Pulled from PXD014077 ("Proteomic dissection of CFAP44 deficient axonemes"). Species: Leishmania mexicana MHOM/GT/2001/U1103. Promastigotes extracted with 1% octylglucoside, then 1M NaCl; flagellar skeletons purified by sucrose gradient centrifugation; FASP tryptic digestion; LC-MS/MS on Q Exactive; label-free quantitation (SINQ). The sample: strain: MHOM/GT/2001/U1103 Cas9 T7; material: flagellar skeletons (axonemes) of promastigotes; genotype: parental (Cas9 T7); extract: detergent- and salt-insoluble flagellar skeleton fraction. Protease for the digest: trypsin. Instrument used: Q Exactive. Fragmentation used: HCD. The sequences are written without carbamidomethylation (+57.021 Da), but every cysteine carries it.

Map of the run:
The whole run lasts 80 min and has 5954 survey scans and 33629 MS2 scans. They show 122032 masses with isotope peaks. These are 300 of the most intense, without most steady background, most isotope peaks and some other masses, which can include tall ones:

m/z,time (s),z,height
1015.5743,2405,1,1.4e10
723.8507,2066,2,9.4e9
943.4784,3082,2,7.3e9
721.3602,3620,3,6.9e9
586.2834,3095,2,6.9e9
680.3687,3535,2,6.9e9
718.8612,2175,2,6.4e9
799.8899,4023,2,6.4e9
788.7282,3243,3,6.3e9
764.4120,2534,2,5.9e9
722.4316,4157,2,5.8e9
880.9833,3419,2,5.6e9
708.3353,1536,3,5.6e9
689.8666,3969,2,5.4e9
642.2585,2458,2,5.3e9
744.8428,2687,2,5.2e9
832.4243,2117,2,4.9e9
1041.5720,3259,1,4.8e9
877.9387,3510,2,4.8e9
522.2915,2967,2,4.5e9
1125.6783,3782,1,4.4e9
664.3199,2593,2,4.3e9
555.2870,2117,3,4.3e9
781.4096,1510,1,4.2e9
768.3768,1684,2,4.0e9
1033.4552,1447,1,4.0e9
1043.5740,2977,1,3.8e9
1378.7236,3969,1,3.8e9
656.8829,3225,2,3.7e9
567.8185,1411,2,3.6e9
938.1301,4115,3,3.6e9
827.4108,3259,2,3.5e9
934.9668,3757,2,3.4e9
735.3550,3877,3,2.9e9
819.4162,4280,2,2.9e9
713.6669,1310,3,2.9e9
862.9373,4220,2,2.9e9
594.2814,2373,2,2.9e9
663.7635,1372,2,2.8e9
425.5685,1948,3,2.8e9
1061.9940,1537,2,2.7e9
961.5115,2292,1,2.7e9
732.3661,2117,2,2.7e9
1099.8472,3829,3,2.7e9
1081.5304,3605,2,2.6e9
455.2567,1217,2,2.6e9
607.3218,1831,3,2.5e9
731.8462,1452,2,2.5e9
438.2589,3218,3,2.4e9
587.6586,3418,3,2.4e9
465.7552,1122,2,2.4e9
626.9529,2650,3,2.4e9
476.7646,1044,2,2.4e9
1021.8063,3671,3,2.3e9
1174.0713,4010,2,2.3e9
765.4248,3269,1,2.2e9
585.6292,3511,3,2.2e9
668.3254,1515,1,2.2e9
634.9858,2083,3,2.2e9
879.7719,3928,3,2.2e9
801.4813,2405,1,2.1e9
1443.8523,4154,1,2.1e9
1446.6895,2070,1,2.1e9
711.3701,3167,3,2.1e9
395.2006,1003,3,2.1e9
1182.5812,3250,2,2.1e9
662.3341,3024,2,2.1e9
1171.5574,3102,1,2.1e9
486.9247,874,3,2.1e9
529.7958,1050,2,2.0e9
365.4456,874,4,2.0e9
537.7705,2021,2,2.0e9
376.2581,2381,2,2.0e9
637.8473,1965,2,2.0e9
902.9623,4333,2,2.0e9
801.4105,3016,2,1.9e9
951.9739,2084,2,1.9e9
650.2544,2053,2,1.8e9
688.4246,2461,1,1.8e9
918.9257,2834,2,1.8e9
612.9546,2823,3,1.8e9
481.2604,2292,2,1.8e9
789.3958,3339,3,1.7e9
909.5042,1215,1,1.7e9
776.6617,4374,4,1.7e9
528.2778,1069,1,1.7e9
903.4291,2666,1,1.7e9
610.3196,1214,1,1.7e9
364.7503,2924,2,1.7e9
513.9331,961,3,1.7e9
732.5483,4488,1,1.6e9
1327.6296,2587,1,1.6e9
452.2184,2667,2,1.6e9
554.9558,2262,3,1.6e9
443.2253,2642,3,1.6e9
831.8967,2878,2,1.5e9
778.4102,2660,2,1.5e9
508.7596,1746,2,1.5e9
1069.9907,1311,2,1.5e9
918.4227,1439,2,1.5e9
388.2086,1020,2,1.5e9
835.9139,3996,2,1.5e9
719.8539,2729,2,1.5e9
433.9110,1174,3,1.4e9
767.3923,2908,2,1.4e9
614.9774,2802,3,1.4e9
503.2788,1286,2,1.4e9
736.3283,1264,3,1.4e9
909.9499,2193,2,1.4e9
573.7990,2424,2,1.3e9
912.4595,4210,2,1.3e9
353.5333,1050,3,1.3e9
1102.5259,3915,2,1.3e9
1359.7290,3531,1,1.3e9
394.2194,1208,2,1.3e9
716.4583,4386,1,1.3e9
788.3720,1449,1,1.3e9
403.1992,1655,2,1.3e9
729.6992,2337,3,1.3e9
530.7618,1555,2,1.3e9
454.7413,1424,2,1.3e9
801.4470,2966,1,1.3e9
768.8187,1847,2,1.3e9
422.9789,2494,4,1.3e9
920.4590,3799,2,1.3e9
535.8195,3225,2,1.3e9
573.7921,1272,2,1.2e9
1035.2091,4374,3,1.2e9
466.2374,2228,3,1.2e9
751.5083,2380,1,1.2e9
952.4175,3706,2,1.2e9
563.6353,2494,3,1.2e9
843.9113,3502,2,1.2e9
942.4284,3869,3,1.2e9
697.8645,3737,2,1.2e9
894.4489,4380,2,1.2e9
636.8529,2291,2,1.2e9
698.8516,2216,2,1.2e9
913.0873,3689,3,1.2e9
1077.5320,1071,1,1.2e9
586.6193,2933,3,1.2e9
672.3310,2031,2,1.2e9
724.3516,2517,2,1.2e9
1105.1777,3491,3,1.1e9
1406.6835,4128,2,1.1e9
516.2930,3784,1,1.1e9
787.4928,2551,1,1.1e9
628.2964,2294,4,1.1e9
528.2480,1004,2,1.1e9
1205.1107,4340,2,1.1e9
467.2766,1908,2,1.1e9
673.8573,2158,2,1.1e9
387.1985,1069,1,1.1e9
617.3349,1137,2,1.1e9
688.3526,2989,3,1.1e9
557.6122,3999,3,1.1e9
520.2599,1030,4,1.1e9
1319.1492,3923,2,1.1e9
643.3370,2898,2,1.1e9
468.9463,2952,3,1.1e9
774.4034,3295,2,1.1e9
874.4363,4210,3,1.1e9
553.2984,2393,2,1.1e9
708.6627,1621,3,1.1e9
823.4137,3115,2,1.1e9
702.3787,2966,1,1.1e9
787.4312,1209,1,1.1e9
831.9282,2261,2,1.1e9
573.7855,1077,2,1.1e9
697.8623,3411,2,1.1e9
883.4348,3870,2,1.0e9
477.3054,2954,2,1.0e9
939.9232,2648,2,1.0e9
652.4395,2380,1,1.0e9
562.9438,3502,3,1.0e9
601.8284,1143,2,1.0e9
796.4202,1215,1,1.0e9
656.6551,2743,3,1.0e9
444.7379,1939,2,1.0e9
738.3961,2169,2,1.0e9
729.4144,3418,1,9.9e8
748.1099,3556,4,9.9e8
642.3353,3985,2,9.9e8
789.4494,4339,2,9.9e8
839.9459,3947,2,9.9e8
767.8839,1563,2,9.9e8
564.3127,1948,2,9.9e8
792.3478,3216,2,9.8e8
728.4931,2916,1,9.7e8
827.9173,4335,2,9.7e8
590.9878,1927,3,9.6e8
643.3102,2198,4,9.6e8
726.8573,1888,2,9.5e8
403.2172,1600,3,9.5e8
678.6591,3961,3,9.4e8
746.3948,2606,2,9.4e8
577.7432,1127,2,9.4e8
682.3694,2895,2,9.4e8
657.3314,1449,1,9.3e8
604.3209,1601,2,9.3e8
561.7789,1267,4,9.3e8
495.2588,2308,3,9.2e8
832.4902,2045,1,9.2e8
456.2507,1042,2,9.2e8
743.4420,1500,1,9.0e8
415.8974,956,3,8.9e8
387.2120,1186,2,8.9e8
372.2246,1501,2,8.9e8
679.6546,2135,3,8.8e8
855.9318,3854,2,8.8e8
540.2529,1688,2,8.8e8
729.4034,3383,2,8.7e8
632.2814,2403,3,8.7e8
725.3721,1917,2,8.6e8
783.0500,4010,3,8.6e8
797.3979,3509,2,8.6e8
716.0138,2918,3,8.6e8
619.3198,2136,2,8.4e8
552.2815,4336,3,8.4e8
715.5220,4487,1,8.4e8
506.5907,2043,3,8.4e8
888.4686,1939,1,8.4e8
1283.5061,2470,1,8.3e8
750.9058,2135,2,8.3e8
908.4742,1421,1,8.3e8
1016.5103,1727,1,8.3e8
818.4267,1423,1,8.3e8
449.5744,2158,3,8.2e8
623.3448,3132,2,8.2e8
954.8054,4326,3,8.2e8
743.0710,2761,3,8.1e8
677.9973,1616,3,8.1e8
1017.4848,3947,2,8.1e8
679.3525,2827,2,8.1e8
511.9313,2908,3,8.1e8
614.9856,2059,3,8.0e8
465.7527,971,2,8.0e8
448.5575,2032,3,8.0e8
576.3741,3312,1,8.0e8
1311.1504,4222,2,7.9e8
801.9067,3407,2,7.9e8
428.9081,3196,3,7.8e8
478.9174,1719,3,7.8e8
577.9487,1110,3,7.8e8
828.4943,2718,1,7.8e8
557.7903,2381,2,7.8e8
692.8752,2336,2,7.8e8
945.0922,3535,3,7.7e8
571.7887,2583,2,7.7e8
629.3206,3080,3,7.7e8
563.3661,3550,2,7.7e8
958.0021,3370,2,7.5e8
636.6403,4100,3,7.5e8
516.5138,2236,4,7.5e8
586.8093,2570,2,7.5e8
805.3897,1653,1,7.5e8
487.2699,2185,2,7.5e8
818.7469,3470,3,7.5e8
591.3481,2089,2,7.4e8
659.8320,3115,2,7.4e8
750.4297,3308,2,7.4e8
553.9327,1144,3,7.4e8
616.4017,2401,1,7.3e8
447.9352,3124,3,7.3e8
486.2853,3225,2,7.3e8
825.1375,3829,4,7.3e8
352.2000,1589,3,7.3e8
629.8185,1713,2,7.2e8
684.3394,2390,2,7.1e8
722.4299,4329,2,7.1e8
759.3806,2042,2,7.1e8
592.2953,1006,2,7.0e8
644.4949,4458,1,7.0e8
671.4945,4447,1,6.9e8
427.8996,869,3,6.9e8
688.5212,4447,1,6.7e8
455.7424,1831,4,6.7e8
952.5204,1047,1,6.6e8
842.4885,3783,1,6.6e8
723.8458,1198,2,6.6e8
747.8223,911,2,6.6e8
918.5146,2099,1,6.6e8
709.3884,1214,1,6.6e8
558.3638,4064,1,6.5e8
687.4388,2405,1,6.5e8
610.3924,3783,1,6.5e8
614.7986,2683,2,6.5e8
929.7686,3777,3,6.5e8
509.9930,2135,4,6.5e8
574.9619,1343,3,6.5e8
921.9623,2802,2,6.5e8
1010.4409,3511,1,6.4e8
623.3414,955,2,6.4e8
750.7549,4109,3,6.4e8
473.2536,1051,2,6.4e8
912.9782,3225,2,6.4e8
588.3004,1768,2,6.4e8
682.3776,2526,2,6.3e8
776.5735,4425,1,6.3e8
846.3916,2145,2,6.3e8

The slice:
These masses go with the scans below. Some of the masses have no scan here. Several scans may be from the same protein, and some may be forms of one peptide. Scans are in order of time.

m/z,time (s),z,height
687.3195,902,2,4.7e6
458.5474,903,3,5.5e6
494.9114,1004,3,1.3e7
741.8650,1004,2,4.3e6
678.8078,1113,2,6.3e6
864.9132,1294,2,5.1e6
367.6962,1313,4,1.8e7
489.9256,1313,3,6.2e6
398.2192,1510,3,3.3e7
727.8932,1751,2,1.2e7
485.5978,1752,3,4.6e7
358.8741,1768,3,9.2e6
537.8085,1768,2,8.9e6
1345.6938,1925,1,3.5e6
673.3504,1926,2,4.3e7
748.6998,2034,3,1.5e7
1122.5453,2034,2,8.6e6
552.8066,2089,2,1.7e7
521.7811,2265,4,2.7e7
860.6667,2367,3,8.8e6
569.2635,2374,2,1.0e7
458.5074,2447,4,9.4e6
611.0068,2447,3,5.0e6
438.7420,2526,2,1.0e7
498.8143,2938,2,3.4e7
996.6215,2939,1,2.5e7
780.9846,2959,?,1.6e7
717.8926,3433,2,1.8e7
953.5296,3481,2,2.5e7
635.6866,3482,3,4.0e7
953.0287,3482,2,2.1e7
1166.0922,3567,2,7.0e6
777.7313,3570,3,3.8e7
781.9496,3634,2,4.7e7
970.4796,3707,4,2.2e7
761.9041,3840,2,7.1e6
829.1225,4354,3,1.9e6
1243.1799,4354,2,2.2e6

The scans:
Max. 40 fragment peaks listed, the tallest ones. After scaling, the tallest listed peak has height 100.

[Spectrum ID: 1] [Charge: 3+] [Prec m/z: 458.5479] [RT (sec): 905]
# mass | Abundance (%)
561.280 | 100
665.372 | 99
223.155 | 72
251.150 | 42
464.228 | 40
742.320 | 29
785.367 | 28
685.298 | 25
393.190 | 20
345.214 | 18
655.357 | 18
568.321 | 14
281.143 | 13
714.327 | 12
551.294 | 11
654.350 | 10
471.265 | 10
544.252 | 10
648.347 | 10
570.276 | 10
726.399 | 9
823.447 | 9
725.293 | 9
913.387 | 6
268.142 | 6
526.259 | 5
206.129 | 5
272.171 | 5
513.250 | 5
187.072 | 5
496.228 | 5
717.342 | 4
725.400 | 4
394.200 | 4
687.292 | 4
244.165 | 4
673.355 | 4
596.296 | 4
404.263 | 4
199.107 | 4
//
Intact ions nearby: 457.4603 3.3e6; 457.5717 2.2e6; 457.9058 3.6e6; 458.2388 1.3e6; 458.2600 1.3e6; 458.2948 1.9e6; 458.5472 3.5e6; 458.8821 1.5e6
Fragment ions:
- 268.142: b_2-NH3
- 281.143: y_5²⁺
- 393.190: y_3
- 464.228: y_4
- 496.228: b_6-NH3
- 513.250: b_6
- 544.252: y_5-NH3
- 561.280: y_5
- 570.276: b_7
- 685.298: b_8
- 714.327: a_9
- 725.293: b_9-NH3
- 742.320: b_9
Proposed peptide: QRGGGGGDGAPASMR
ID confidence: very strong
Not ruled out: none found

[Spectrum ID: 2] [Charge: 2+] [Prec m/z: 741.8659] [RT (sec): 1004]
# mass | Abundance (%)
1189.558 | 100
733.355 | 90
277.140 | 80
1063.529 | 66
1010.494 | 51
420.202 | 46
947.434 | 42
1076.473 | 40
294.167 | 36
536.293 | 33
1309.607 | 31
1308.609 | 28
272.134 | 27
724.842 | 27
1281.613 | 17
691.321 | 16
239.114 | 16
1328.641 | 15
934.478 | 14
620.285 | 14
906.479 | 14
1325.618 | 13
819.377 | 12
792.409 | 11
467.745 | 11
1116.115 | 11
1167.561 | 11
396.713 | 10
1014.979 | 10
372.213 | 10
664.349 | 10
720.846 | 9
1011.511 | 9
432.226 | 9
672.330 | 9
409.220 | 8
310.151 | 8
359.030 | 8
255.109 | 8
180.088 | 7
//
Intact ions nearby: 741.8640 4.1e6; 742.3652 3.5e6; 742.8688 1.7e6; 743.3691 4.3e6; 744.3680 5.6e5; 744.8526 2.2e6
Fragment ions:
- 272.134: y_2-NH3
- 277.140: b_2-NH3
- 294.167: b_2
- 396.713: b_6²⁺
- 420.202: y_3
- 432.226: b_7²⁺
- 467.745: b_8²⁺
- 536.293: b_4
- 620.285: y_5
- 664.349: b_5
- 691.321: y_6
- 733.355: parent-NH3²⁺
- 792.409: b_6
- 819.377: y_7
- 934.478: b_8
- 947.434: y_8
- 1063.529: b_9
- 1076.473: y_9
- 1189.558: y_10
- 1308.609: b_11
- 1309.607: b_11 iso1
- 1328.641: y_11-NH3
Proposed peptide: HRLEQQAAEMNR
ID confidence: very strong
Not ruled out: none found

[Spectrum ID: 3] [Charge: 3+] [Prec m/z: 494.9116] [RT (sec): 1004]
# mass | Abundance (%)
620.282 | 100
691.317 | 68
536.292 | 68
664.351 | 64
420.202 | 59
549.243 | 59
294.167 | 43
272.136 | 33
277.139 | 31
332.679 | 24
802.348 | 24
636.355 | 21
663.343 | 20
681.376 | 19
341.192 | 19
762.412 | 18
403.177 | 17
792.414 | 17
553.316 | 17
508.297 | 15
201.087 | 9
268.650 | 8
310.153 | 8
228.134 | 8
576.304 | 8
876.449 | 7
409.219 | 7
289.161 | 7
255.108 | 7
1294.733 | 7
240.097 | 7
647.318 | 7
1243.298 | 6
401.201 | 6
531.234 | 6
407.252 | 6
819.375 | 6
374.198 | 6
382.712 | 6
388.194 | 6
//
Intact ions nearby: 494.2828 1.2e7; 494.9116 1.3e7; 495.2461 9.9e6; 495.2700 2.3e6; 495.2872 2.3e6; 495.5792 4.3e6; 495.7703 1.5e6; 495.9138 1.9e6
The same neutral mass as scan 2, in a different charge state and at about the same time. Recurring here: that scan's b_2, b_4, b_5, b_6, y_3, y_5, y_6 and y_7.
Fragment ions:
- 201.087: internal AE
- 268.650: b_4²⁺
- 272.136: y_2-NH3
- 277.139: b_2-NH3
- 289.161: y_2
- 294.167: b_2
- 332.679: b_5²⁺
- 388.194: b_6-NH3²⁺
- 403.177: y_3-NH3
- 407.252: b_3
- 420.202: y_3
- 508.297: a_4
- 531.234: y_4-H2O
- 536.292: b_4
- 549.243: y_4
- 620.282: y_5
- 636.355: a_5
- 647.318: b_5-NH3
- 664.351: b_5
- 691.317: y_6
- 792.414: b_6
- 802.348: y_7-NH3
- 819.375: y_7
Proposed peptide: HRLEQQAAEMNR
ID confidence: very strong
Not ruled out: none found

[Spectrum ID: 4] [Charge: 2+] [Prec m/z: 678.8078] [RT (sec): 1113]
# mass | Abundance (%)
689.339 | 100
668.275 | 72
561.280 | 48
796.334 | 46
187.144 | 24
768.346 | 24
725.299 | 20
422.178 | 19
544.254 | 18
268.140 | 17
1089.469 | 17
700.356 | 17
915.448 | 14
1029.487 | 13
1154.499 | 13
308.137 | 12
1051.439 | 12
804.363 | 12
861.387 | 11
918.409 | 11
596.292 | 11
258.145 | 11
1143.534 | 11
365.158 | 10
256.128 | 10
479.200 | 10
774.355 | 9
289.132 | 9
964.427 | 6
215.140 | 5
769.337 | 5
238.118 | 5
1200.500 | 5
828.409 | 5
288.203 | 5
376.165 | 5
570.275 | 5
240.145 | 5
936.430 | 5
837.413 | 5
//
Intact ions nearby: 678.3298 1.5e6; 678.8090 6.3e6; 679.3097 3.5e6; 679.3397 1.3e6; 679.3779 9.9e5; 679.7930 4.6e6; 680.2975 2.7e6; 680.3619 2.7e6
Compared with scan 1, the neutral mass is about 17.02 Da lighter. Recurring here: that scan's y_5. Moved by the same mass: that scan's b_8 to 668.275, b_9 to 725.299.
Fragment ions:
- 238.118: internal PAS-H2O
- 240.145: a_2
- 256.128: internal PAS
- 268.140: b_2
- 289.132: y_2-NH3
- 308.137: b_3-NH3
- 365.158: b_4-NH3
- 376.165: y_3-NH3
- 422.178: b_5-NH3
- 479.200: b_6-NH3
- 544.254: y_5-NH3
- 561.280: y_5
- 668.275: b_8
- 689.339: y_7
- 725.299: b_9
- 796.334: b_10
- 804.363: y_8
- 861.387: y_9
- 918.409: y_10
- 936.430: a_12
- 964.427: b_12
- 1089.469: y_13
Proposed peptide: (-17.03)-QRGGGGGDGAPASMR
ID confidence: very strong
Not ruled out: none found
Probable co-eluting peptide: TLNNSQSAMVHR, 2+, precursor 679.34. Ions: b_2 215.140, y_6 700.356, y_7 828.409, y_8 915.448, y_9 1029.487, y_10 1143.534

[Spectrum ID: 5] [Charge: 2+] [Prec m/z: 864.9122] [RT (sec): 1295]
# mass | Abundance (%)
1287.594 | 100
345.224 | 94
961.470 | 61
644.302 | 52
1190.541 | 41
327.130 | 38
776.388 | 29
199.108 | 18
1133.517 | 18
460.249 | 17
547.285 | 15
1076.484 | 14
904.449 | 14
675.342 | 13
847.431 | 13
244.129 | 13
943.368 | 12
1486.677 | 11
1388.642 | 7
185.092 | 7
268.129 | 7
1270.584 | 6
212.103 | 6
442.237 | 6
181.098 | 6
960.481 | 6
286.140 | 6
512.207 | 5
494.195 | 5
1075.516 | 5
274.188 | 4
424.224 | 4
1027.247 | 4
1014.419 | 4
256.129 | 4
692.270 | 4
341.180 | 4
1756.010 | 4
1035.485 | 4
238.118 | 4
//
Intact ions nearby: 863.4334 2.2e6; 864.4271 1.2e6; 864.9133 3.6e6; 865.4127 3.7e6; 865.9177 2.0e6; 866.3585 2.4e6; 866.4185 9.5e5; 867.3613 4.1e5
Fragment ions: -
Proposed peptide: no reliable match
Seems to contain ions of: GVSPTPGGDGGATQSNAVR, 2+, precursor 864.42. Ions: b_3 244.129, y_2 274.188, b_4 341.180, y_3 345.224, y_10 960.481, y_11 1075.516

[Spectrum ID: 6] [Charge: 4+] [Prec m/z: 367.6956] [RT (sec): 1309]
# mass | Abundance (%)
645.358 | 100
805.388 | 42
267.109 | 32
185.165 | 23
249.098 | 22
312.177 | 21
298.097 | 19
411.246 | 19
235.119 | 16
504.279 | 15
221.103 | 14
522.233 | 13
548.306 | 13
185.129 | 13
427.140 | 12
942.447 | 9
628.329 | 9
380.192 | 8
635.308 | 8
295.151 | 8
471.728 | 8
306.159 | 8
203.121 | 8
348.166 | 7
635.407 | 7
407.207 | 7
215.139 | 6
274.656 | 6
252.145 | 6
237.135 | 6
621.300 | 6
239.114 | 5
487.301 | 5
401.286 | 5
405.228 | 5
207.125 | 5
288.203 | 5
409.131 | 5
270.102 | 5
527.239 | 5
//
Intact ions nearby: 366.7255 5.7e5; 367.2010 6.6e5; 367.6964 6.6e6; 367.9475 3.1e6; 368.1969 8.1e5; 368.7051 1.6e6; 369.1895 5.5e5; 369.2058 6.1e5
Fragment ions:
- 185.129: internal LA
- 185.165: a_2
- 207.125: internal PH-CO
- 235.119: internal PH
- 237.135: internal HV
- 239.114: internal EH-CO
- 249.098: internal EH-H2O
- 267.109: internal EH
- 270.102: internal HC-CO
- 274.656: y_4²⁺
- 295.151: y_2-NH3
- 298.097: internal HC
- 312.177: y_2
- 380.192: internal LEH
- 409.131: internal EHC-H2O
- 411.246: y_3
- 427.140: internal EHC
- 471.728: y_7²⁺
- 527.239: y_8-H2O²⁺
- 548.306: y_4
- 628.329: y_5-NH3
- 645.358: y_5
- 805.388: y_6
- 942.447: y_7
Proposed peptide: VLALEHCPHVHR
ID confidence: very strong
Not ruled out: none found

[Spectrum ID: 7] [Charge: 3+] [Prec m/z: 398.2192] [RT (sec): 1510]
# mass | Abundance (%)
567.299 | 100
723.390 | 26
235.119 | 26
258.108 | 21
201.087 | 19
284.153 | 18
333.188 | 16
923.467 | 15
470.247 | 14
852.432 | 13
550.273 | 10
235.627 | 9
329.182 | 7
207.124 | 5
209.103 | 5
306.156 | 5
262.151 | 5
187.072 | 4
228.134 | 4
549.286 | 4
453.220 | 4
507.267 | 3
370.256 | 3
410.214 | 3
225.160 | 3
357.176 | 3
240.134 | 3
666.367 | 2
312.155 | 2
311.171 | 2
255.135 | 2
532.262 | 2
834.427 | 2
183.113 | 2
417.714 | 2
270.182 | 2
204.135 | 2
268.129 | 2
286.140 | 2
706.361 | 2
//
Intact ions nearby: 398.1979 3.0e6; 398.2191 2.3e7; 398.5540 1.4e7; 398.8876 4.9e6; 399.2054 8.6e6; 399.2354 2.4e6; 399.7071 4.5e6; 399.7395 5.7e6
Fragment ions:
- 187.072: internal EG
- 201.087: internal AE
- 207.124: internal PH-CO
- 209.103: internal HA
- 228.134: internal GVA
- 235.119: internal PH
- 235.627: y_4²⁺
- 258.108: internal AEG
- 262.151: y_2
- 268.129: internal EGV-H2O
- 270.182: b_3
- 284.153: y_5²⁺
- 286.140: internal EGV
- 306.156: internal PHA
- 333.188: y_3
- 357.176: internal GVAE
- 417.714: y_8-H2O²⁺
- 453.220: y_4-NH3
- 470.247: y_4
- 549.286: y_5-H2O
- 550.273: y_5-NH3
- 567.299: y_5
- 666.367: y_6
- 706.361: y_7-NH3
- 834.427: y_8-H2O
- 852.432: y_8
- 923.467: y_9
Proposed peptide: LGVAEGVPHASR
ID confidence: very strong
Not ruled out: none found

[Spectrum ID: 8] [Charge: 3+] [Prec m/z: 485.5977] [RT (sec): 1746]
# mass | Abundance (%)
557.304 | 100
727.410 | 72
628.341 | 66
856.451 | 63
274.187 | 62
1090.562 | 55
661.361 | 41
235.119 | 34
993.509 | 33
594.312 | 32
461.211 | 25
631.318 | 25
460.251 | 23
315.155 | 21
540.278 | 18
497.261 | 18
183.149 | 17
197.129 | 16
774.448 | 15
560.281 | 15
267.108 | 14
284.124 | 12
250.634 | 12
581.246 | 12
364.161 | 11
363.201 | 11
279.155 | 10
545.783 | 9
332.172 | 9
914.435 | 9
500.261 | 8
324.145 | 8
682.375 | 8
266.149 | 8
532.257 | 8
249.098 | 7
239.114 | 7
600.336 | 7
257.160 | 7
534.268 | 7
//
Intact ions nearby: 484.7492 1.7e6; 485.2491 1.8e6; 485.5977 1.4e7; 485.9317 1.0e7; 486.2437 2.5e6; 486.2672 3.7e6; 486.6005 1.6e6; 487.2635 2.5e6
Fragment ions:
- 197.129: b_2
- 235.119: internal PH
- 239.114: internal HE-CO
- 249.098: internal HE-H2O
- 257.160: y_2-NH3
- 266.149: internal PAP
- 267.108: internal HE
- 274.187: y_2
- 279.155: y_5²⁺
- 284.124: internal PGE
- 332.172: internal PPH
- 363.201: internal PAPP
- 364.161: internal PHE
- 460.251: y_4
- 461.211: internal PPHE
- 497.261: y_9²⁺
- 500.261: internal PAPPH
- 534.268: internal PHEVA
- 540.278: y_5-NH3
- 545.783: y_10²⁺
- 557.304: y_5
- 560.281: internal PPHEV
- 594.312: y_11²⁺
- 628.341: y_6
- 631.318: internal PPHEVA
- 727.410: y_7
- 856.451: y_8
- 993.509: y_9
- 1090.562: y_10
Proposed peptide: VPAPPHEVAPGEVR
ID confidence: very strong
Not ruled out: none found

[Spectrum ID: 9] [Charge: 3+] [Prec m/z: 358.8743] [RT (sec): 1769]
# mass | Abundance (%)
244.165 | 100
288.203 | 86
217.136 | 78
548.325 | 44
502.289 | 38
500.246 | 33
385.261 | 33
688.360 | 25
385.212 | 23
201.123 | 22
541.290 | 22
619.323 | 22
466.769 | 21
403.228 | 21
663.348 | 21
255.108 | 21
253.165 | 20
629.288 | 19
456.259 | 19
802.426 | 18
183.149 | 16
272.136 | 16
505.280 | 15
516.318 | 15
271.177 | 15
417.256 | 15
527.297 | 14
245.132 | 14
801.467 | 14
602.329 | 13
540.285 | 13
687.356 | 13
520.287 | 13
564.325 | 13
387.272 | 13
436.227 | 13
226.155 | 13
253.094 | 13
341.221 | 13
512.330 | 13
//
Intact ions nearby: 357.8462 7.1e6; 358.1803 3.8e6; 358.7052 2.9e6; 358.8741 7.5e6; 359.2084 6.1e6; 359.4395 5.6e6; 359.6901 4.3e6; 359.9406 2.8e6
Fragment ions:
- 271.177: y_2-NH3
- 288.203: y_2
- 385.261: y_3
- 456.259: internal ALRD
- 466.769: y_7²⁺
- 502.289: y_8²⁺
- 527.297: b_5
- 548.325: y_4
- 663.348: y_5
- 802.426: y_6-NH3
Proposed peptide: AALRDYPLR
ID confidence: very strong
Not ruled out: none found

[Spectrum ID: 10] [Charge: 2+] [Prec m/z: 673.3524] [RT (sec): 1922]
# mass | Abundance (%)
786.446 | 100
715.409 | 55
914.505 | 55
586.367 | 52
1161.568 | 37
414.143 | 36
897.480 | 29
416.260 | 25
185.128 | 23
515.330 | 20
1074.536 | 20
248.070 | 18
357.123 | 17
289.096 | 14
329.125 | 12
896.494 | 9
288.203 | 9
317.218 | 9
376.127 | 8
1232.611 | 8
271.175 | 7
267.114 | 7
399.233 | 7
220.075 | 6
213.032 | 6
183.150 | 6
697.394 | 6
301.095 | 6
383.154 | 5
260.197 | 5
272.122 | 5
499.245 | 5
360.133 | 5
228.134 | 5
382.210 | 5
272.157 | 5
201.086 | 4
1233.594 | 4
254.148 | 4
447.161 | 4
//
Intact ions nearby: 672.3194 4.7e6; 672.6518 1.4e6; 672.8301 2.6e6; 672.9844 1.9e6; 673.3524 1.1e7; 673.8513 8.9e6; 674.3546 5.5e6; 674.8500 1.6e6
Fragment ions:
- 185.128: b_2
- 201.086: internal AE
- 220.075: internal SC-CO
- 228.134: internal VQ
- 248.070: internal SC
- 254.148: b_3-H2O
- 271.175: y_2-NH3
- 272.122: internal AEA
- 272.157: b_3
- 288.203: y_2
- 289.096: internal CQ
- 360.133: internal CQA
- 376.127: internal SCQ
- 399.233: y_3-NH3
- 416.260: y_3
- 515.330: y_4
- 586.367: y_5
- 697.394: y_6-H2O
- 715.409: y_6
- 786.446: y_7
- 896.494: y_8-H2O
- 897.480: y_8-NH3
- 914.505: y_8
- 1074.536: y_9
- 1161.568: y_10
- 1232.611: y_11
Proposed peptide: LASCQAEAVQLR
ID confidence: very strong
Not ruled out: none found

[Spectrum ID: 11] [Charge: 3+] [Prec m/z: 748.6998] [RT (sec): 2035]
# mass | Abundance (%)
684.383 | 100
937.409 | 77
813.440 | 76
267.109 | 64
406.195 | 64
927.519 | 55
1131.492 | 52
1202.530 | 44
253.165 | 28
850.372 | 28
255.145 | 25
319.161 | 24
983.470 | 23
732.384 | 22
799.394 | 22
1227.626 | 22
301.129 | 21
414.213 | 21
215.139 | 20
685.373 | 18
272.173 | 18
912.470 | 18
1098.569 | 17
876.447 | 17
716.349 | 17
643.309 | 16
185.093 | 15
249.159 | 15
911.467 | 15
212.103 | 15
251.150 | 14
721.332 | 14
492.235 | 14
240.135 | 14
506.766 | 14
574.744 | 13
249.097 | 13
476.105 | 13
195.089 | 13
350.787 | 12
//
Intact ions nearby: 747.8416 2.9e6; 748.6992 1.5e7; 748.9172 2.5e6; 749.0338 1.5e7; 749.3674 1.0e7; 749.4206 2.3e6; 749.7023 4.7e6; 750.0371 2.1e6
Fragment ions:
- 195.089: y_4-NH3²⁺
- 249.159: a_2
- 319.161: y_3
- 406.195: y_4
- 414.213: b_3
- 721.332: y_7
- 850.372: y_8
- 911.467: b_8-H2O
- 937.409: y_9
- 1131.492: y_11
- 1202.530: y_12
Proposed peptide: LYHETAITLAGHSESVESGDK
ID confidence: strong
Not ruled out: none found

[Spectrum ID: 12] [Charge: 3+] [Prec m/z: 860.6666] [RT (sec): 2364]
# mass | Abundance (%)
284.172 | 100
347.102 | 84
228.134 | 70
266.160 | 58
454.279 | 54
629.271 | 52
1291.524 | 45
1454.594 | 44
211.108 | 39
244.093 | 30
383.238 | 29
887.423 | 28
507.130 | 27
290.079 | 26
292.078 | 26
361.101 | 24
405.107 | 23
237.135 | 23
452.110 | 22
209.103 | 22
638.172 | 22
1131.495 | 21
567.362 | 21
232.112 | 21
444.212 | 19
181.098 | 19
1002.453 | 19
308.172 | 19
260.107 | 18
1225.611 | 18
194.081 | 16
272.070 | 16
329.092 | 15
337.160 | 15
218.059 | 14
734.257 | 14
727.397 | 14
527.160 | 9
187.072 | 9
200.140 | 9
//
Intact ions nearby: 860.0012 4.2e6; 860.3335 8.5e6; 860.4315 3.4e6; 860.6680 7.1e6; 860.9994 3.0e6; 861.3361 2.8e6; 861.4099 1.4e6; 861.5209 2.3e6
Fragment ions:
- 187.072: internal GE
- 200.140: a_2
- 211.108: b_2-NH3
- 218.059: internal CG
- 228.134: b_2
- 232.112: internal CV-CO
- 237.135: internal VH
- 260.107: internal CV
- 266.160: y_2-H2O
- 272.070: internal EC-H2O
- 284.172: y_2
- 290.079: internal EC
- 292.078: internal CM
- 308.172: internal AVH
- 329.092: internal CGE-H2O
- 347.102: internal CGE
- 383.238: y_3
- 405.107: internal CED
- 444.212: y_7²⁺
- 452.110: internal CMC
- 454.279: y_4
- 507.130: internal CGEC
- 567.362: y_5
- 727.397: y_6
- 734.257: b_6
- 887.423: y_7
- 1002.453: y_8
- 1131.495: y_9
- 1291.524: y_10
- 1454.594: y_11
Proposed peptide: VQCGECMCVYCEDCCIAVHK at M+2
ID confidence: very strong
Not ruled out: none found

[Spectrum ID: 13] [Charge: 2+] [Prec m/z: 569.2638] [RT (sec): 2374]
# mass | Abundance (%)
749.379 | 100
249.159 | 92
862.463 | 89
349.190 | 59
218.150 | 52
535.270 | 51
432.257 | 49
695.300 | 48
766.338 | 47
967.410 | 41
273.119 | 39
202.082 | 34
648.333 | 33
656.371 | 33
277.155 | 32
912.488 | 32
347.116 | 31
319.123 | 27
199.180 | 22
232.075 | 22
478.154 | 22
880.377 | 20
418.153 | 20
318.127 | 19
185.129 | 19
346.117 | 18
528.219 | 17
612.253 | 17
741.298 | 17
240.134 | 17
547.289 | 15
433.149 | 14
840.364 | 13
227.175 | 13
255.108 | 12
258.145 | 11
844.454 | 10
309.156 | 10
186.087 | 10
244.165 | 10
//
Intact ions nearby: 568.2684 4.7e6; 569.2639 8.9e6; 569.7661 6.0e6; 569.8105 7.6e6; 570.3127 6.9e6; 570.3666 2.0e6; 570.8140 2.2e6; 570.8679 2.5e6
Fragment ions:
- 218.150: y_2
- 240.134: b_3-H2O
- 255.108: internal SNA-H2O
- 258.145: b_3
- 273.119: internal SNA
- 346.117: internal NAC
- 349.190: y_3
- 418.153: internal ACW
- 433.149: internal SNAC
- 478.154: internal CWM
- 535.270: y_4
- 695.300: y_5
- 766.338: y_6
- 880.377: y_7
- 967.410: y_8
Proposed peptide: GLSNACWMAK
ID confidence: very strong
Not ruled out: none found

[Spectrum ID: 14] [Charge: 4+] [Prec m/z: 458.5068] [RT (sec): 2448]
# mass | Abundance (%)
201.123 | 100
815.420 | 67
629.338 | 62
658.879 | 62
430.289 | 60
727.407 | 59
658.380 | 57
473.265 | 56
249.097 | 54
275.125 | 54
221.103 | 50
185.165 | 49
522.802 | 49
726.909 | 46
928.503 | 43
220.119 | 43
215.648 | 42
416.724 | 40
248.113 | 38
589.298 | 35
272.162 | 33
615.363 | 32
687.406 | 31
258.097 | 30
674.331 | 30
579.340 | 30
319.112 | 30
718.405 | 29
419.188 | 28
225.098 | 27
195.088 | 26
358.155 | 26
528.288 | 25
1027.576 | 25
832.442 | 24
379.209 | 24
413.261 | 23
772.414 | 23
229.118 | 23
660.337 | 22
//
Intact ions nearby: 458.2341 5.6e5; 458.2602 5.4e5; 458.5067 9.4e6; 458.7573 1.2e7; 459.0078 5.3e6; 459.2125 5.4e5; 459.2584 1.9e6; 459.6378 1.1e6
Fragment ions:
- 215.648: y_3²⁺
- 225.098: internal HS
- 272.162: internal SAL
- 275.125: internal HH
- 379.209: b_3
- 413.261: y_3-NH3
- 416.724: y_6²⁺
- 430.289: y_3
- 473.265: y_7²⁺
- 522.802: y_8²⁺
- 528.288: y_4-NH3
- 579.340: y_9²⁺
- 629.338: y_5-NH3
- 658.380: y_11²⁺
- 658.879: y_11²⁺ iso1
- 674.331: b_6
- 726.909: y_12²⁺
- 727.407: y_12²⁺ iso1
- 815.420: y_6-NH3
- 832.442: y_6
- 928.503: y_7-NH3
- 1027.576: y_8-NH3
Proposed peptide: LQHHSALVLWTDRVR
ID confidence: very strong
Not ruled out: none found

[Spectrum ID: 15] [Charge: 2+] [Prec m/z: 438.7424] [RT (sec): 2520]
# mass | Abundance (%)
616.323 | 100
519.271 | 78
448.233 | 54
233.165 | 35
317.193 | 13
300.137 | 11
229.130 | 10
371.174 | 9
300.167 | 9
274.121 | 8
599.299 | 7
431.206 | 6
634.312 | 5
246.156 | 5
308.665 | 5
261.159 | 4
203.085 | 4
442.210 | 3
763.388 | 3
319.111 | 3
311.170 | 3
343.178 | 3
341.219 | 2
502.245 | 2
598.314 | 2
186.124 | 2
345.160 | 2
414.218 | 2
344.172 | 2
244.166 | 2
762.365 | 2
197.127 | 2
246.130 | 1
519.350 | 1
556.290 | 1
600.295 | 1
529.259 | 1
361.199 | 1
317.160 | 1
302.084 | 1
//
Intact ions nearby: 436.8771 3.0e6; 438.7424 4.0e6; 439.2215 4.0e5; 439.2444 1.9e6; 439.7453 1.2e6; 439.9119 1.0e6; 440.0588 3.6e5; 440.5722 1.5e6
Fragment ions:
- 203.085: internal AM
- 229.130: y_2-NH3
- 233.165: a_2
- 246.156: y_2
- 261.159: b_2
- 274.121: internal AMA
- 300.137: internal PAM
- 300.167: y_3-NH3
- 308.665: y_6²⁺
- 317.193: y_3
- 345.160: internal AMAA
- 371.174: internal PAMA
- 431.206: y_4-NH3
- 442.210: internal PAMAA
- 448.233: y_4
- 502.245: y_5-NH3
- 519.271: y_5
- 599.299: y_6-NH3
- 616.323: y_6
- 763.388: y_7
Proposed peptide: LFPAMAAR
ID confidence: very strong
Not ruled out: none found

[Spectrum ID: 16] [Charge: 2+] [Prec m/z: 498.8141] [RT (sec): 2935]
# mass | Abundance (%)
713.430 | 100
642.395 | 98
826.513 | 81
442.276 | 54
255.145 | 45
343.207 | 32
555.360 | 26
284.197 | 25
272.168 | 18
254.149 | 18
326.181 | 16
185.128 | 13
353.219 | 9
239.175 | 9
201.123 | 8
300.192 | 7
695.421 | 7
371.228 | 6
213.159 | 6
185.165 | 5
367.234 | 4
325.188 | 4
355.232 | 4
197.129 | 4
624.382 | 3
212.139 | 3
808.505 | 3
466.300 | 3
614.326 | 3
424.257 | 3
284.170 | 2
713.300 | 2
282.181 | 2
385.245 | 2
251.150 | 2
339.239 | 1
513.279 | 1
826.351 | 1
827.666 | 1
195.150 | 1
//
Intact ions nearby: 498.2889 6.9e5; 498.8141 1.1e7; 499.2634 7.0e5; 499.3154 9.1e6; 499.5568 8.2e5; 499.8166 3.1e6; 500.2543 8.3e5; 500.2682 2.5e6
Fragment ions:
- 185.128: internal LA
- 185.165: internal VL-CO
- 201.123: internal SL
- 213.159: internal VL
- 255.145: y_2-NH3
- 272.168: y_2
- 282.181: internal SLV-H2O
- 284.197: b_3
- 300.192: internal SLV
- 326.181: y_3-NH3
- 343.207: y_3
- 355.232: b_4
- 371.228: internal VLAS
- 385.245: internal LASL
- 424.257: b_5-H2O
- 442.276: y_4
- 624.382: y_6-H2O
- 642.395: y_6
- 695.421: y_7-H2O
- 713.430: y_7
- 808.505: y_8-H2O
- 826.513: y_8
Proposed peptide: AVLASLVAPR
ID confidence: very strong
Not ruled out: none found

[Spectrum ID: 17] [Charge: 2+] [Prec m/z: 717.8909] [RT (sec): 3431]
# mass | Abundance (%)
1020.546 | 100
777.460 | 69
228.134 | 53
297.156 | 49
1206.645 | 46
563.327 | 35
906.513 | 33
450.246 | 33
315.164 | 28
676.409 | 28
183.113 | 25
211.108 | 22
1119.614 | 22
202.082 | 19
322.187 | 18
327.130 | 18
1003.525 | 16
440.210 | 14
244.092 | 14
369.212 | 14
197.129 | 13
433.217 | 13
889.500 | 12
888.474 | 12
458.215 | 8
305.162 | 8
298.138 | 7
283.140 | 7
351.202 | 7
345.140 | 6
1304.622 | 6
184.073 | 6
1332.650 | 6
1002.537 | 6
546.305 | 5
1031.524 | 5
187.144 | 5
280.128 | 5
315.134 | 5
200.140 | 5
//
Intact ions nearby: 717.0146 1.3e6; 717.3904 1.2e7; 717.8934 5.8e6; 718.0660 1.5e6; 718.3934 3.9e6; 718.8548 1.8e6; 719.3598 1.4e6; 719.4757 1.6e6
Fragment ions:
- 184.073: internal NS-H2O
- 200.140: a_2
- 202.082: internal NS
- 211.108: b_2-NH3
- 228.134: b_2
- 244.092: internal NE
- 297.156: b_3-H2O
- 298.138: b_3-NH3
- 305.162: y_2-NH3
- 315.164: b_3
- 322.187: y_2
- 327.130: internal NET-H2O
- 345.140: internal NET
- 433.217: y_3-NH3
- 450.246: y_3
- 546.305: y_4-NH3
- 563.327: y_4
- 676.409: y_5
- 777.460: y_6
- 1002.537: y_8-H2O
- 1003.525: y_8-NH3
- 1020.546: y_8
- 1119.614: y_9
- 1206.645: y_10
Proposed peptide: LNSVNETLLQFR at M+1
ID confidence: very strong
Not ruled out: none found

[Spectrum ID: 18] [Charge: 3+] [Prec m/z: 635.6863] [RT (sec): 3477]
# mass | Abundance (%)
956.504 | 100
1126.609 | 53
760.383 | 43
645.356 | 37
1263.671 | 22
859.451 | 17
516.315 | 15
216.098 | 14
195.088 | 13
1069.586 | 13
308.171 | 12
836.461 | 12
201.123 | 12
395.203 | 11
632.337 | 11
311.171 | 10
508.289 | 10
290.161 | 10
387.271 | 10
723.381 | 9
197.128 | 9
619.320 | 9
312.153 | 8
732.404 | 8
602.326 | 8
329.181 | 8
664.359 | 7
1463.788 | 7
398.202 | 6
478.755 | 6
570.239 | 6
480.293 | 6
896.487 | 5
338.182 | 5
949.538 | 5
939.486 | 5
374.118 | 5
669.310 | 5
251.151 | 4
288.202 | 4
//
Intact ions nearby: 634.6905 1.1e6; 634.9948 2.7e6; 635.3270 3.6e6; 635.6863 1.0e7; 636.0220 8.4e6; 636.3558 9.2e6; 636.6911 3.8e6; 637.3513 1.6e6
Fragment ions:
- 195.088: internal HG
- 197.128: internal PV
- 201.123: b_2
- 216.098: internal SQ
- 251.151: internal LH
- 288.202: y_2
- 308.171: internal LHG
- 311.171: b_3-H2O
- 312.153: b_3-NH3
- 329.181: b_3
- 338.182: internal SLH
- 374.118: internal DEE
- 387.271: y_3
- 395.203: internal SLHG
- 478.755: y_8²⁺
- 516.315: y_4
- 570.239: internal PVDEE
- 632.337: y_11²⁺
- 645.356: y_5
- 669.310: internal PVDEEV
- 760.383: y_6
- 836.461: b_8
- 859.451: y_7
- 896.487: y_16²⁺
- 939.486: y_8-NH3
- 949.538: b_9
- 956.504: y_8
- 1069.586: y_9
- 1126.609: y_10
- 1263.671: y_11
- 1463.788: y_13
Proposed peptide: LSQISLHGLPVDEEVLR
ID confidence: very strong
Not ruled out: none found

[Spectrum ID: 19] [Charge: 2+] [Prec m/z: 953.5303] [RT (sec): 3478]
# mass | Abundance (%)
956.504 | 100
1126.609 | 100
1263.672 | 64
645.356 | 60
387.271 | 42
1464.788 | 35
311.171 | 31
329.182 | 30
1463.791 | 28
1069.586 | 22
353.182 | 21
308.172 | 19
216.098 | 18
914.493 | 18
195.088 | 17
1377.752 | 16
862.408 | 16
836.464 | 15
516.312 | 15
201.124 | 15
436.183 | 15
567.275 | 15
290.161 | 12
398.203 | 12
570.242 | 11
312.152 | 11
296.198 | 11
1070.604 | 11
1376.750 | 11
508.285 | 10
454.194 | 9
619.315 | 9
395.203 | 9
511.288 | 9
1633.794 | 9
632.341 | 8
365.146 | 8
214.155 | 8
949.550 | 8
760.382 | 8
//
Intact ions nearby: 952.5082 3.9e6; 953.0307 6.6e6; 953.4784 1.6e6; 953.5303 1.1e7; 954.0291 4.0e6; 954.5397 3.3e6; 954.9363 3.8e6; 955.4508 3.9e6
Fragment ions:
- 195.088: internal HG
- 201.124: b_2
- 216.098: internal SQ
- 308.172: internal LHG
- 311.171: b_3-H2O
- 312.152: b_3-NH3
- 329.182: b_3
- 387.271: y_3
- 395.203: internal SLHG
- 511.288: b_5-H2O
- 516.312: y_4
- 570.242: internal PVDEE
- 632.341: y_11²⁺
- 645.356: y_5
- 760.382: y_6
- 836.464: b_8
- 949.550: b_9
- 956.504: y_8
- 1069.586: y_9
- 1126.609: y_10
- 1263.672: y_11
- 1376.750: y_12
- 1377.752: y_12 iso1
- 1463.791: y_13
- 1464.788: y_13 iso1
Proposed peptide: LSQISLHGLPVDEEVLR at M+1
ID confidence: very strong
Not ruled out: none found

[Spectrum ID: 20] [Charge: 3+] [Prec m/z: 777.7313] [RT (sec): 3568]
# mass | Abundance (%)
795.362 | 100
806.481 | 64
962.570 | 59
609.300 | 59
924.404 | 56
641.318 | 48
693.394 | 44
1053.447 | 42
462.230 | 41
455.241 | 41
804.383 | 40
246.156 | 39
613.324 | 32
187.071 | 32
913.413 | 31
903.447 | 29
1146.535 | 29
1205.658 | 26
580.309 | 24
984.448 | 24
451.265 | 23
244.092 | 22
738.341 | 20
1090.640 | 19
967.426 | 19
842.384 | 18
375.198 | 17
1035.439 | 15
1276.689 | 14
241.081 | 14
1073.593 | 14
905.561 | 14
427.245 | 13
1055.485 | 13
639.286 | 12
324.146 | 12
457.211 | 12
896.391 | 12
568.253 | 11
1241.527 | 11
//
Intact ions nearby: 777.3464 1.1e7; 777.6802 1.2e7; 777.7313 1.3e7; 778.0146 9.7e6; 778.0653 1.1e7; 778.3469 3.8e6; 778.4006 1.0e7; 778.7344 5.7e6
Fragment ions:
- 451.265: y_3
- 457.211: b_9²⁺
- 568.253: b_5-NH3
- 580.309: y_4
- 639.286: b_6-NH3
- 693.394: y_5
- 806.481: y_6
- 842.384: b_8
- 896.391: b_9-NH3
- 905.561: y_7
- 913.413: b_9
- 962.570: y_8
- 967.426: b_10-NH3
- 984.448: b_10
- 1055.485: b_11
- 1073.593: y_9-NH3
- 1090.640: y_9
- 1205.658: y_10
- 1276.689: y_11
Proposed peptide: QFTHAAEGAAAADQGVILEYIR
ID confidence: very strong
Not ruled out: none found
Probable co-eluting peptide: AFVHWYVGEGMEEGEFSEAR, 3+, precursor 777.35. Ions: y_2 246.156, y_3 375.198, b_4 455.241, y_4 462.230, y_5 609.300, b_5 641.318, y_6 738.341, y_7 795.362, b_6 804.383, b_7 903.447, y_8 924.404, y_9 1053.447, b_10 1146.535

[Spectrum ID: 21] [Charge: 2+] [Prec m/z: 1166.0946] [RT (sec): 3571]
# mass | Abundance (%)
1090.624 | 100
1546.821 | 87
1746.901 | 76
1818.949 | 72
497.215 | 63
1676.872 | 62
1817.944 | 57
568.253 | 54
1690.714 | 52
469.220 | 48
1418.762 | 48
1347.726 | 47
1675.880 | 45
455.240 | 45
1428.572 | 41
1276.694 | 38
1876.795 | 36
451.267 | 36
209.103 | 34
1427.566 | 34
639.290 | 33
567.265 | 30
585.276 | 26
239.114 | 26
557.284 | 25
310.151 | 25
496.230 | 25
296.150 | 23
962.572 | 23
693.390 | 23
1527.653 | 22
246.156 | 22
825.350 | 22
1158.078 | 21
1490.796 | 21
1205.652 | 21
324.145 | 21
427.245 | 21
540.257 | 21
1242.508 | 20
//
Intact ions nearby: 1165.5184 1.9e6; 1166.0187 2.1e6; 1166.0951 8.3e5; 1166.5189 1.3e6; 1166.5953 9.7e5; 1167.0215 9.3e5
Same neutral mass as scan 20, at another charge and at about the same time. The peaks in common include that scan's y_3, y_5, y_8, y_9, y_10 and y_11.
Fragment ions:
- 209.103: internal HA
- 239.114: internal TH
- 310.151: internal THA
- 451.267: y_3
- 496.230: b_4-H2O
- 497.215: b_4-NH3
- 557.284: a_5
- 567.265: b_5-H2O
- 568.253: b_5-NH3
- 585.276: b_5
- 639.290: b_6-NH3
- 693.390: y_5
- 825.350: b_8-NH3
- 962.572: y_8
- 1090.624: y_9
- 1205.652: y_10
- 1276.694: y_11
- 1347.726: y_12
- 1418.762: y_13
- 1546.821: y_15
- 1746.901: y_17
- 1817.944: y_18
- 1818.949: y_18 iso1
Proposed peptide: QFTHAAEGAAAADQGVILEYIR
ID confidence: very strong
Not ruled out: none found

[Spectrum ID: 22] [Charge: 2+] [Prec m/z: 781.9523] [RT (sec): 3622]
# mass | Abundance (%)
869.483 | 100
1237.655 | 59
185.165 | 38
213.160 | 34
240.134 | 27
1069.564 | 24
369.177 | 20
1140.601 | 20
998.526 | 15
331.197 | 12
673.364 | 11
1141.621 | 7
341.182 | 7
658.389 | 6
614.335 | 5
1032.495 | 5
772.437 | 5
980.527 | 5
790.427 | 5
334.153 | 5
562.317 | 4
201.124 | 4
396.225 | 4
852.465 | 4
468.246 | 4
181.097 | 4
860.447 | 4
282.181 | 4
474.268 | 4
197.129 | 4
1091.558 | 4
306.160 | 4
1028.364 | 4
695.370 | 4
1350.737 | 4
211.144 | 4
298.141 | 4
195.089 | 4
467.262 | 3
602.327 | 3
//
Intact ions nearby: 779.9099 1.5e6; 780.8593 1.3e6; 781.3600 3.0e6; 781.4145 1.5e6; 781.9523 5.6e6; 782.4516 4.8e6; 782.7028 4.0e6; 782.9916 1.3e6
Fragment ions:
- 185.165: a_2
- 197.129: internal PV
- 211.144: internal LP
- 213.160: b_2
- 240.134: internal PAA
- 282.181: internal LPA
- 298.141: internal AEP
- 369.177: internal PAAE
- 396.225: internal PVAQ
- 467.262: internal PVAQA
- 474.268: y_4
- 602.327: y_5
- 673.364: y_6
- 772.437: y_7
- 852.465: y_8-NH3
- 869.483: y_8
- 998.526: y_9
- 1069.564: y_10
- 1140.601: y_11
- 1237.655: y_12
- 1350.737: y_13
Proposed peptide: VILPAAEPVAQALDR
ID confidence: very strong
Not ruled out: none found

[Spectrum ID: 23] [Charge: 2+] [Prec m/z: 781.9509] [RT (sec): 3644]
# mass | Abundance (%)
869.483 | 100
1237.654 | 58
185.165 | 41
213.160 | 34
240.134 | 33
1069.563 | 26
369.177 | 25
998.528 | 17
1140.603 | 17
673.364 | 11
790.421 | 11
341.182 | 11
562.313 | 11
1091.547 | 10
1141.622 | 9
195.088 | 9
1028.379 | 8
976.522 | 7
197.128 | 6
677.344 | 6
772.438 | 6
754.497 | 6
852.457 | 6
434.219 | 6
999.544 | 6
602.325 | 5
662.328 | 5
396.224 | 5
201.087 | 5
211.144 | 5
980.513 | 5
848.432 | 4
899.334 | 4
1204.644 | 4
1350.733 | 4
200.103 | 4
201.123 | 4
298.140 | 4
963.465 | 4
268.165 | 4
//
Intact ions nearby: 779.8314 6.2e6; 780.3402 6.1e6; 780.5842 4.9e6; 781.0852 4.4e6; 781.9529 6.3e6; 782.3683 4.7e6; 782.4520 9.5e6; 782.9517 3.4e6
The same precursor as scan 22 and at about the same time. The peaks in common include that scan's y_6, y_7, y_8, y_9, y_10, y_11, y_12 and y_13.
Fragment ions:
- 185.165: a_2
- 197.128: internal PV
- 200.103: internal AQ
- 201.087: internal AE
- 211.144: internal LP
- 213.160: b_2
- 240.134: internal PAA
- 268.165: internal PVA
- 298.140: internal AEP
- 369.177: internal PAAE
- 396.224: internal PVAQ
- 602.325: y_5
- 673.364: y_6
- 772.438: y_7
- 852.457: y_8-NH3
- 869.483: y_8
- 980.513: y_9-H2O
- 998.528: y_9
- 1069.563: y_10
- 1140.603: y_11
- 1237.654: y_12
- 1350.733: y_13
Proposed peptide: VILPAAEPVAQALDR
ID confidence: very strong
Not ruled out: none found

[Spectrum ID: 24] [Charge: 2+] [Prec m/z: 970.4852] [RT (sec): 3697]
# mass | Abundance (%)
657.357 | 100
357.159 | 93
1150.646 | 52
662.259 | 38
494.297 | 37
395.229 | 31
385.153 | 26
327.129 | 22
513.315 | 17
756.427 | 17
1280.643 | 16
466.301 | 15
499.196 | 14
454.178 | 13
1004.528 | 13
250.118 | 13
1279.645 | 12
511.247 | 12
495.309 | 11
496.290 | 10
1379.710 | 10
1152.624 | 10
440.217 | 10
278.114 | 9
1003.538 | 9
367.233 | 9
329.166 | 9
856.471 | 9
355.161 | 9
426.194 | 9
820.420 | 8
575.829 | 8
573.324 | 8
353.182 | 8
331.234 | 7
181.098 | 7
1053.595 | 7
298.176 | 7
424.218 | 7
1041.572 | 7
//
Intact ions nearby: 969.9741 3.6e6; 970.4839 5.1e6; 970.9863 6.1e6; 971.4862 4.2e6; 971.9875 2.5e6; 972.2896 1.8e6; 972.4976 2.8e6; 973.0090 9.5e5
Fragment ions:
- 496.290: y_4-NH3
- 513.315: y_4
- 856.471: y_8
- 1003.538: y_9
- 1279.645: y_11
- 1280.643: y_11 iso1
Proposed peptide: LTDACVEFFNSAAPQLR at M+1
ID confidence: moderate
Not ruled out: none found

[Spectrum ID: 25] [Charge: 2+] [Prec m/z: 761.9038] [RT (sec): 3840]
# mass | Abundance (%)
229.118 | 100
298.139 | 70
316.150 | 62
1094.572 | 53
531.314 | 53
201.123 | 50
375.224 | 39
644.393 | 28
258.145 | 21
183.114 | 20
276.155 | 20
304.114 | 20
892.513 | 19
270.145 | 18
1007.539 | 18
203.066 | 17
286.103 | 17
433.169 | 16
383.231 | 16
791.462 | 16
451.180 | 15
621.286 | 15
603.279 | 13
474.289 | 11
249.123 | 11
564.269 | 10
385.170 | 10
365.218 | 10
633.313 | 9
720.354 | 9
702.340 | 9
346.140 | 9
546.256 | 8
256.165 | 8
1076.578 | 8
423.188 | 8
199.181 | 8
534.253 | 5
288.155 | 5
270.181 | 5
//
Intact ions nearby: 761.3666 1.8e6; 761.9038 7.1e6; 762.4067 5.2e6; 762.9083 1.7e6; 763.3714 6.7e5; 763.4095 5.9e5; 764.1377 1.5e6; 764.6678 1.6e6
Fragment ions:
- 201.123: a_2
- 203.066: internal DS
- 229.118: b_2
- 249.123: internal TF
- 256.165: internal GVV
- 258.145: y_2-H2O
- 270.181: internal IGV
- 276.155: y_2
- 286.103: internal SDT-H2O
- 288.155: a_3
- 298.139: b_3-H2O
- 304.114: internal SDT
- 316.150: b_3
- 375.224: y_3
- 451.180: internal SDTF
- 474.289: y_4
- 531.314: y_5
- 644.393: y_6
- 791.462: y_7
- 892.513: y_8
- 1007.539: y_9
- 1094.572: y_10
Proposed peptide: LDSISDTFIGVVEK
ID confidence: very strong
Not ruled out: none found

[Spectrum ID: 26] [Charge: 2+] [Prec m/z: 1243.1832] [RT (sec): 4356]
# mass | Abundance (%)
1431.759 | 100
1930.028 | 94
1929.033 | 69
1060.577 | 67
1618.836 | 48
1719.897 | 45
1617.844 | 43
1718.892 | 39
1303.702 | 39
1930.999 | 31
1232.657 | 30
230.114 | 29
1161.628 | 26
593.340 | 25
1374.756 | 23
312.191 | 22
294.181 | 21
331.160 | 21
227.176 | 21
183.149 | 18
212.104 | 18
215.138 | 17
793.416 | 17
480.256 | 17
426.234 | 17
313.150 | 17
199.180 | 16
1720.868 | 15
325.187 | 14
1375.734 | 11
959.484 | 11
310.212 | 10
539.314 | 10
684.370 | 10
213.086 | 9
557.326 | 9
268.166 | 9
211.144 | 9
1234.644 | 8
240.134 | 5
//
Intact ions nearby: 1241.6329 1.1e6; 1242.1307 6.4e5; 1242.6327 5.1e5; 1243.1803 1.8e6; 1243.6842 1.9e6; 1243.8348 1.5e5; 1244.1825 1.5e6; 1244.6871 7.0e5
Fragment ions:
- 183.149: internal PI-CO
- 199.180: a_2
- 211.144: internal PI
- 212.104: internal TQ-H2O
- 215.138: internal LT
- 227.176: b_2
- 230.114: internal TQ
- 268.166: internal PAV
- 294.181: internal TPI-H2O
- 310.212: b_3-H2O
- 312.191: internal TPI
- 313.150: internal TQT-H2O
- 331.160: internal TQT
- 480.256: y_4
- 539.314: b_5-H2O
- 557.326: b_5
- 593.340: y_5
- 793.416: y_7
- 1060.577: y_10
- 1161.628: y_11
- 1232.657: y_12
- 1234.644: parent-NH3²⁺
- 1303.702: y_13
- 1374.756: y_14
- 1431.759: y_15
- 1617.844: y_16
- 1618.836: y_16 iso1
- 1718.892: y_17
- 1719.897: y_17 iso1
- 1929.033: y_19
- 1930.028: y_19 iso1
Proposed peptide: LLTQTPITWGAAATPAVAELSAFR
ID confidence: very strong
Not ruled out: none found

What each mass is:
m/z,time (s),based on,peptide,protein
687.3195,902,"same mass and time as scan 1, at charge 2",QRGGGGGDGAPASMR,Leucine-rich repeat protein (E9AMQ4)
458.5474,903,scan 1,QRGGGGGDGAPASMR,Leucine-rich repeat protein (E9AMQ4)
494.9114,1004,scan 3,HRLEQQAAEMNR,Conserved zinc-finger protein (E9B109)
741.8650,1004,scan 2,HRLEQQAAEMNR,Conserved zinc-finger protein (E9B109)
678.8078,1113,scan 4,(-17.03)-QRGGGGGDGAPASMR,Leucine-rich repeat protein (E9AMQ4)
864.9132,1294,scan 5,unknown,-
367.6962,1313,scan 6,VLALEHCPHVHR,Leucine-rich repeat protein (E9AMQ4)
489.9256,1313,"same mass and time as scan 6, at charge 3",VLALEHCPHVHR,Leucine-rich repeat protein (E9AMQ4)
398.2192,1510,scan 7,LGVAEGVPHASR,Leucine-rich repeat protein (E9AMQ4)
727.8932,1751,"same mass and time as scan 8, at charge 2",VPAPPHEVAPGEVR,Leucine-rich repeat protein (E9AMQ4)
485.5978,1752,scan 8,VPAPPHEVAPGEVR,Leucine-rich repeat protein (E9AMQ4)
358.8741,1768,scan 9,AALRDYPLR,Leucine-rich repeat protein (E9AMQ4)
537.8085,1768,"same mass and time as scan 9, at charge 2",AALRDYPLR,Leucine-rich repeat protein (E9AMQ4)
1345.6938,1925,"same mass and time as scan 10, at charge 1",LASCQAEAVQLR,Leucine-rich repeat protein (E9AMQ4)
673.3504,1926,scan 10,LASCQAEAVQLR,Leucine-rich repeat protein (E9AMQ4)
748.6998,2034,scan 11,LYHETAITLAGHSESVESGDK,Leucine-rich repeat protein (E9AMQ4)
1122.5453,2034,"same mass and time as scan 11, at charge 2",LYHETAITLAGHSESVESGDK,Leucine-rich repeat protein (E9AMQ4)
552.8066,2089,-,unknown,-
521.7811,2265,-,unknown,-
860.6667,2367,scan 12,VQCGECMCVYCEDCCIAVHK at M+2,Conserved zinc-finger protein (E9B109)
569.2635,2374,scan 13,GLSNACWMAK,Leucine-rich repeat protein (E9AMQ4)
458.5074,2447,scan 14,LQHHSALVLWTDRVR,Leucine-rich repeat protein (E9AMQ4)
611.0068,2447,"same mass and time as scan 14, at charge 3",LQHHSALVLWTDRVR,Leucine-rich repeat protein (E9AMQ4)
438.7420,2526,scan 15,LFPAMAAR,Leucine-rich repeat protein (E9AMQ4)
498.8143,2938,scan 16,AVLASLVAPR,Leucine-rich repeat protein (E9AMQ4)
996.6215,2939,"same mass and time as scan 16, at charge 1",AVLASLVAPR,Leucine-rich repeat protein (E9AMQ4)
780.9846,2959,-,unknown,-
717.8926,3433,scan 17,LNSVNETLLQFR at M+1,Conserved zinc-finger protein (E9B109)
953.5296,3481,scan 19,LSQISLHGLPVDEEVLR at M+1,Leucine-rich repeat protein (E9AMQ4)
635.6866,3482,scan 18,LSQISLHGLPVDEEVLR,Leucine-rich repeat protein (E9AMQ4)
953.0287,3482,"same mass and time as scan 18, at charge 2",LSQISLHGLPVDEEVLR,Leucine-rich repeat protein (E9AMQ4)
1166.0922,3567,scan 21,QFTHAAEGAAAADQGVILEYIR,Leucine-rich repeat protein (E9AMQ4)
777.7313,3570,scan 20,QFTHAAEGAAAADQGVILEYIR,Leucine-rich repeat protein (E9AMQ4)
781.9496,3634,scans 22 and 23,VILPAAEPVAQALDR,Leucine-rich repeat protein (E9AMQ4)
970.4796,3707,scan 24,LTDACVEFFNSAAPQLR at M+1 (uncertain),"Leucine-rich repeat protein (E9AMQ4), if the peptide is right"
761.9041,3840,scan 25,LDSISDTFIGVVEK,Conserved zinc-finger protein (E9B109)
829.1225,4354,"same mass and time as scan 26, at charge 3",LLTQTPITWGAAATPAVAELSAFR,Leucine-rich repeat protein (E9AMQ4)
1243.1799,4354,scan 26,LLTQTPITWGAAATPAVAELSAFR,Leucine-rich repeat protein (E9AMQ4)

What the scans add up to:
- Scans 1, 4, 6, 7, 8, 9, 10, 11, 13, 14, 15, 16, 18, 19, 20, 21, 22, 23 and 26: 15 peptides of Leucine-rich repeat protein (LMXM_09_0530, E9AMQ4). These scans cover residues 91-102, 128-157, 165-186, 230-253, 443-454, 489-515, 569-578, 671-691, 724-732, 736-750, 797-804 and 825-850 of its 985 residues. Scan 24 may belong here too.
- Scans 2, 3, 12, 17 and 25: 4 peptides of Conserved zinc-finger protein (LMXM_29_2360, E9B109). These scans cover residues 96-115, 200-211, 271-282 and 440-453 of its 545 residues.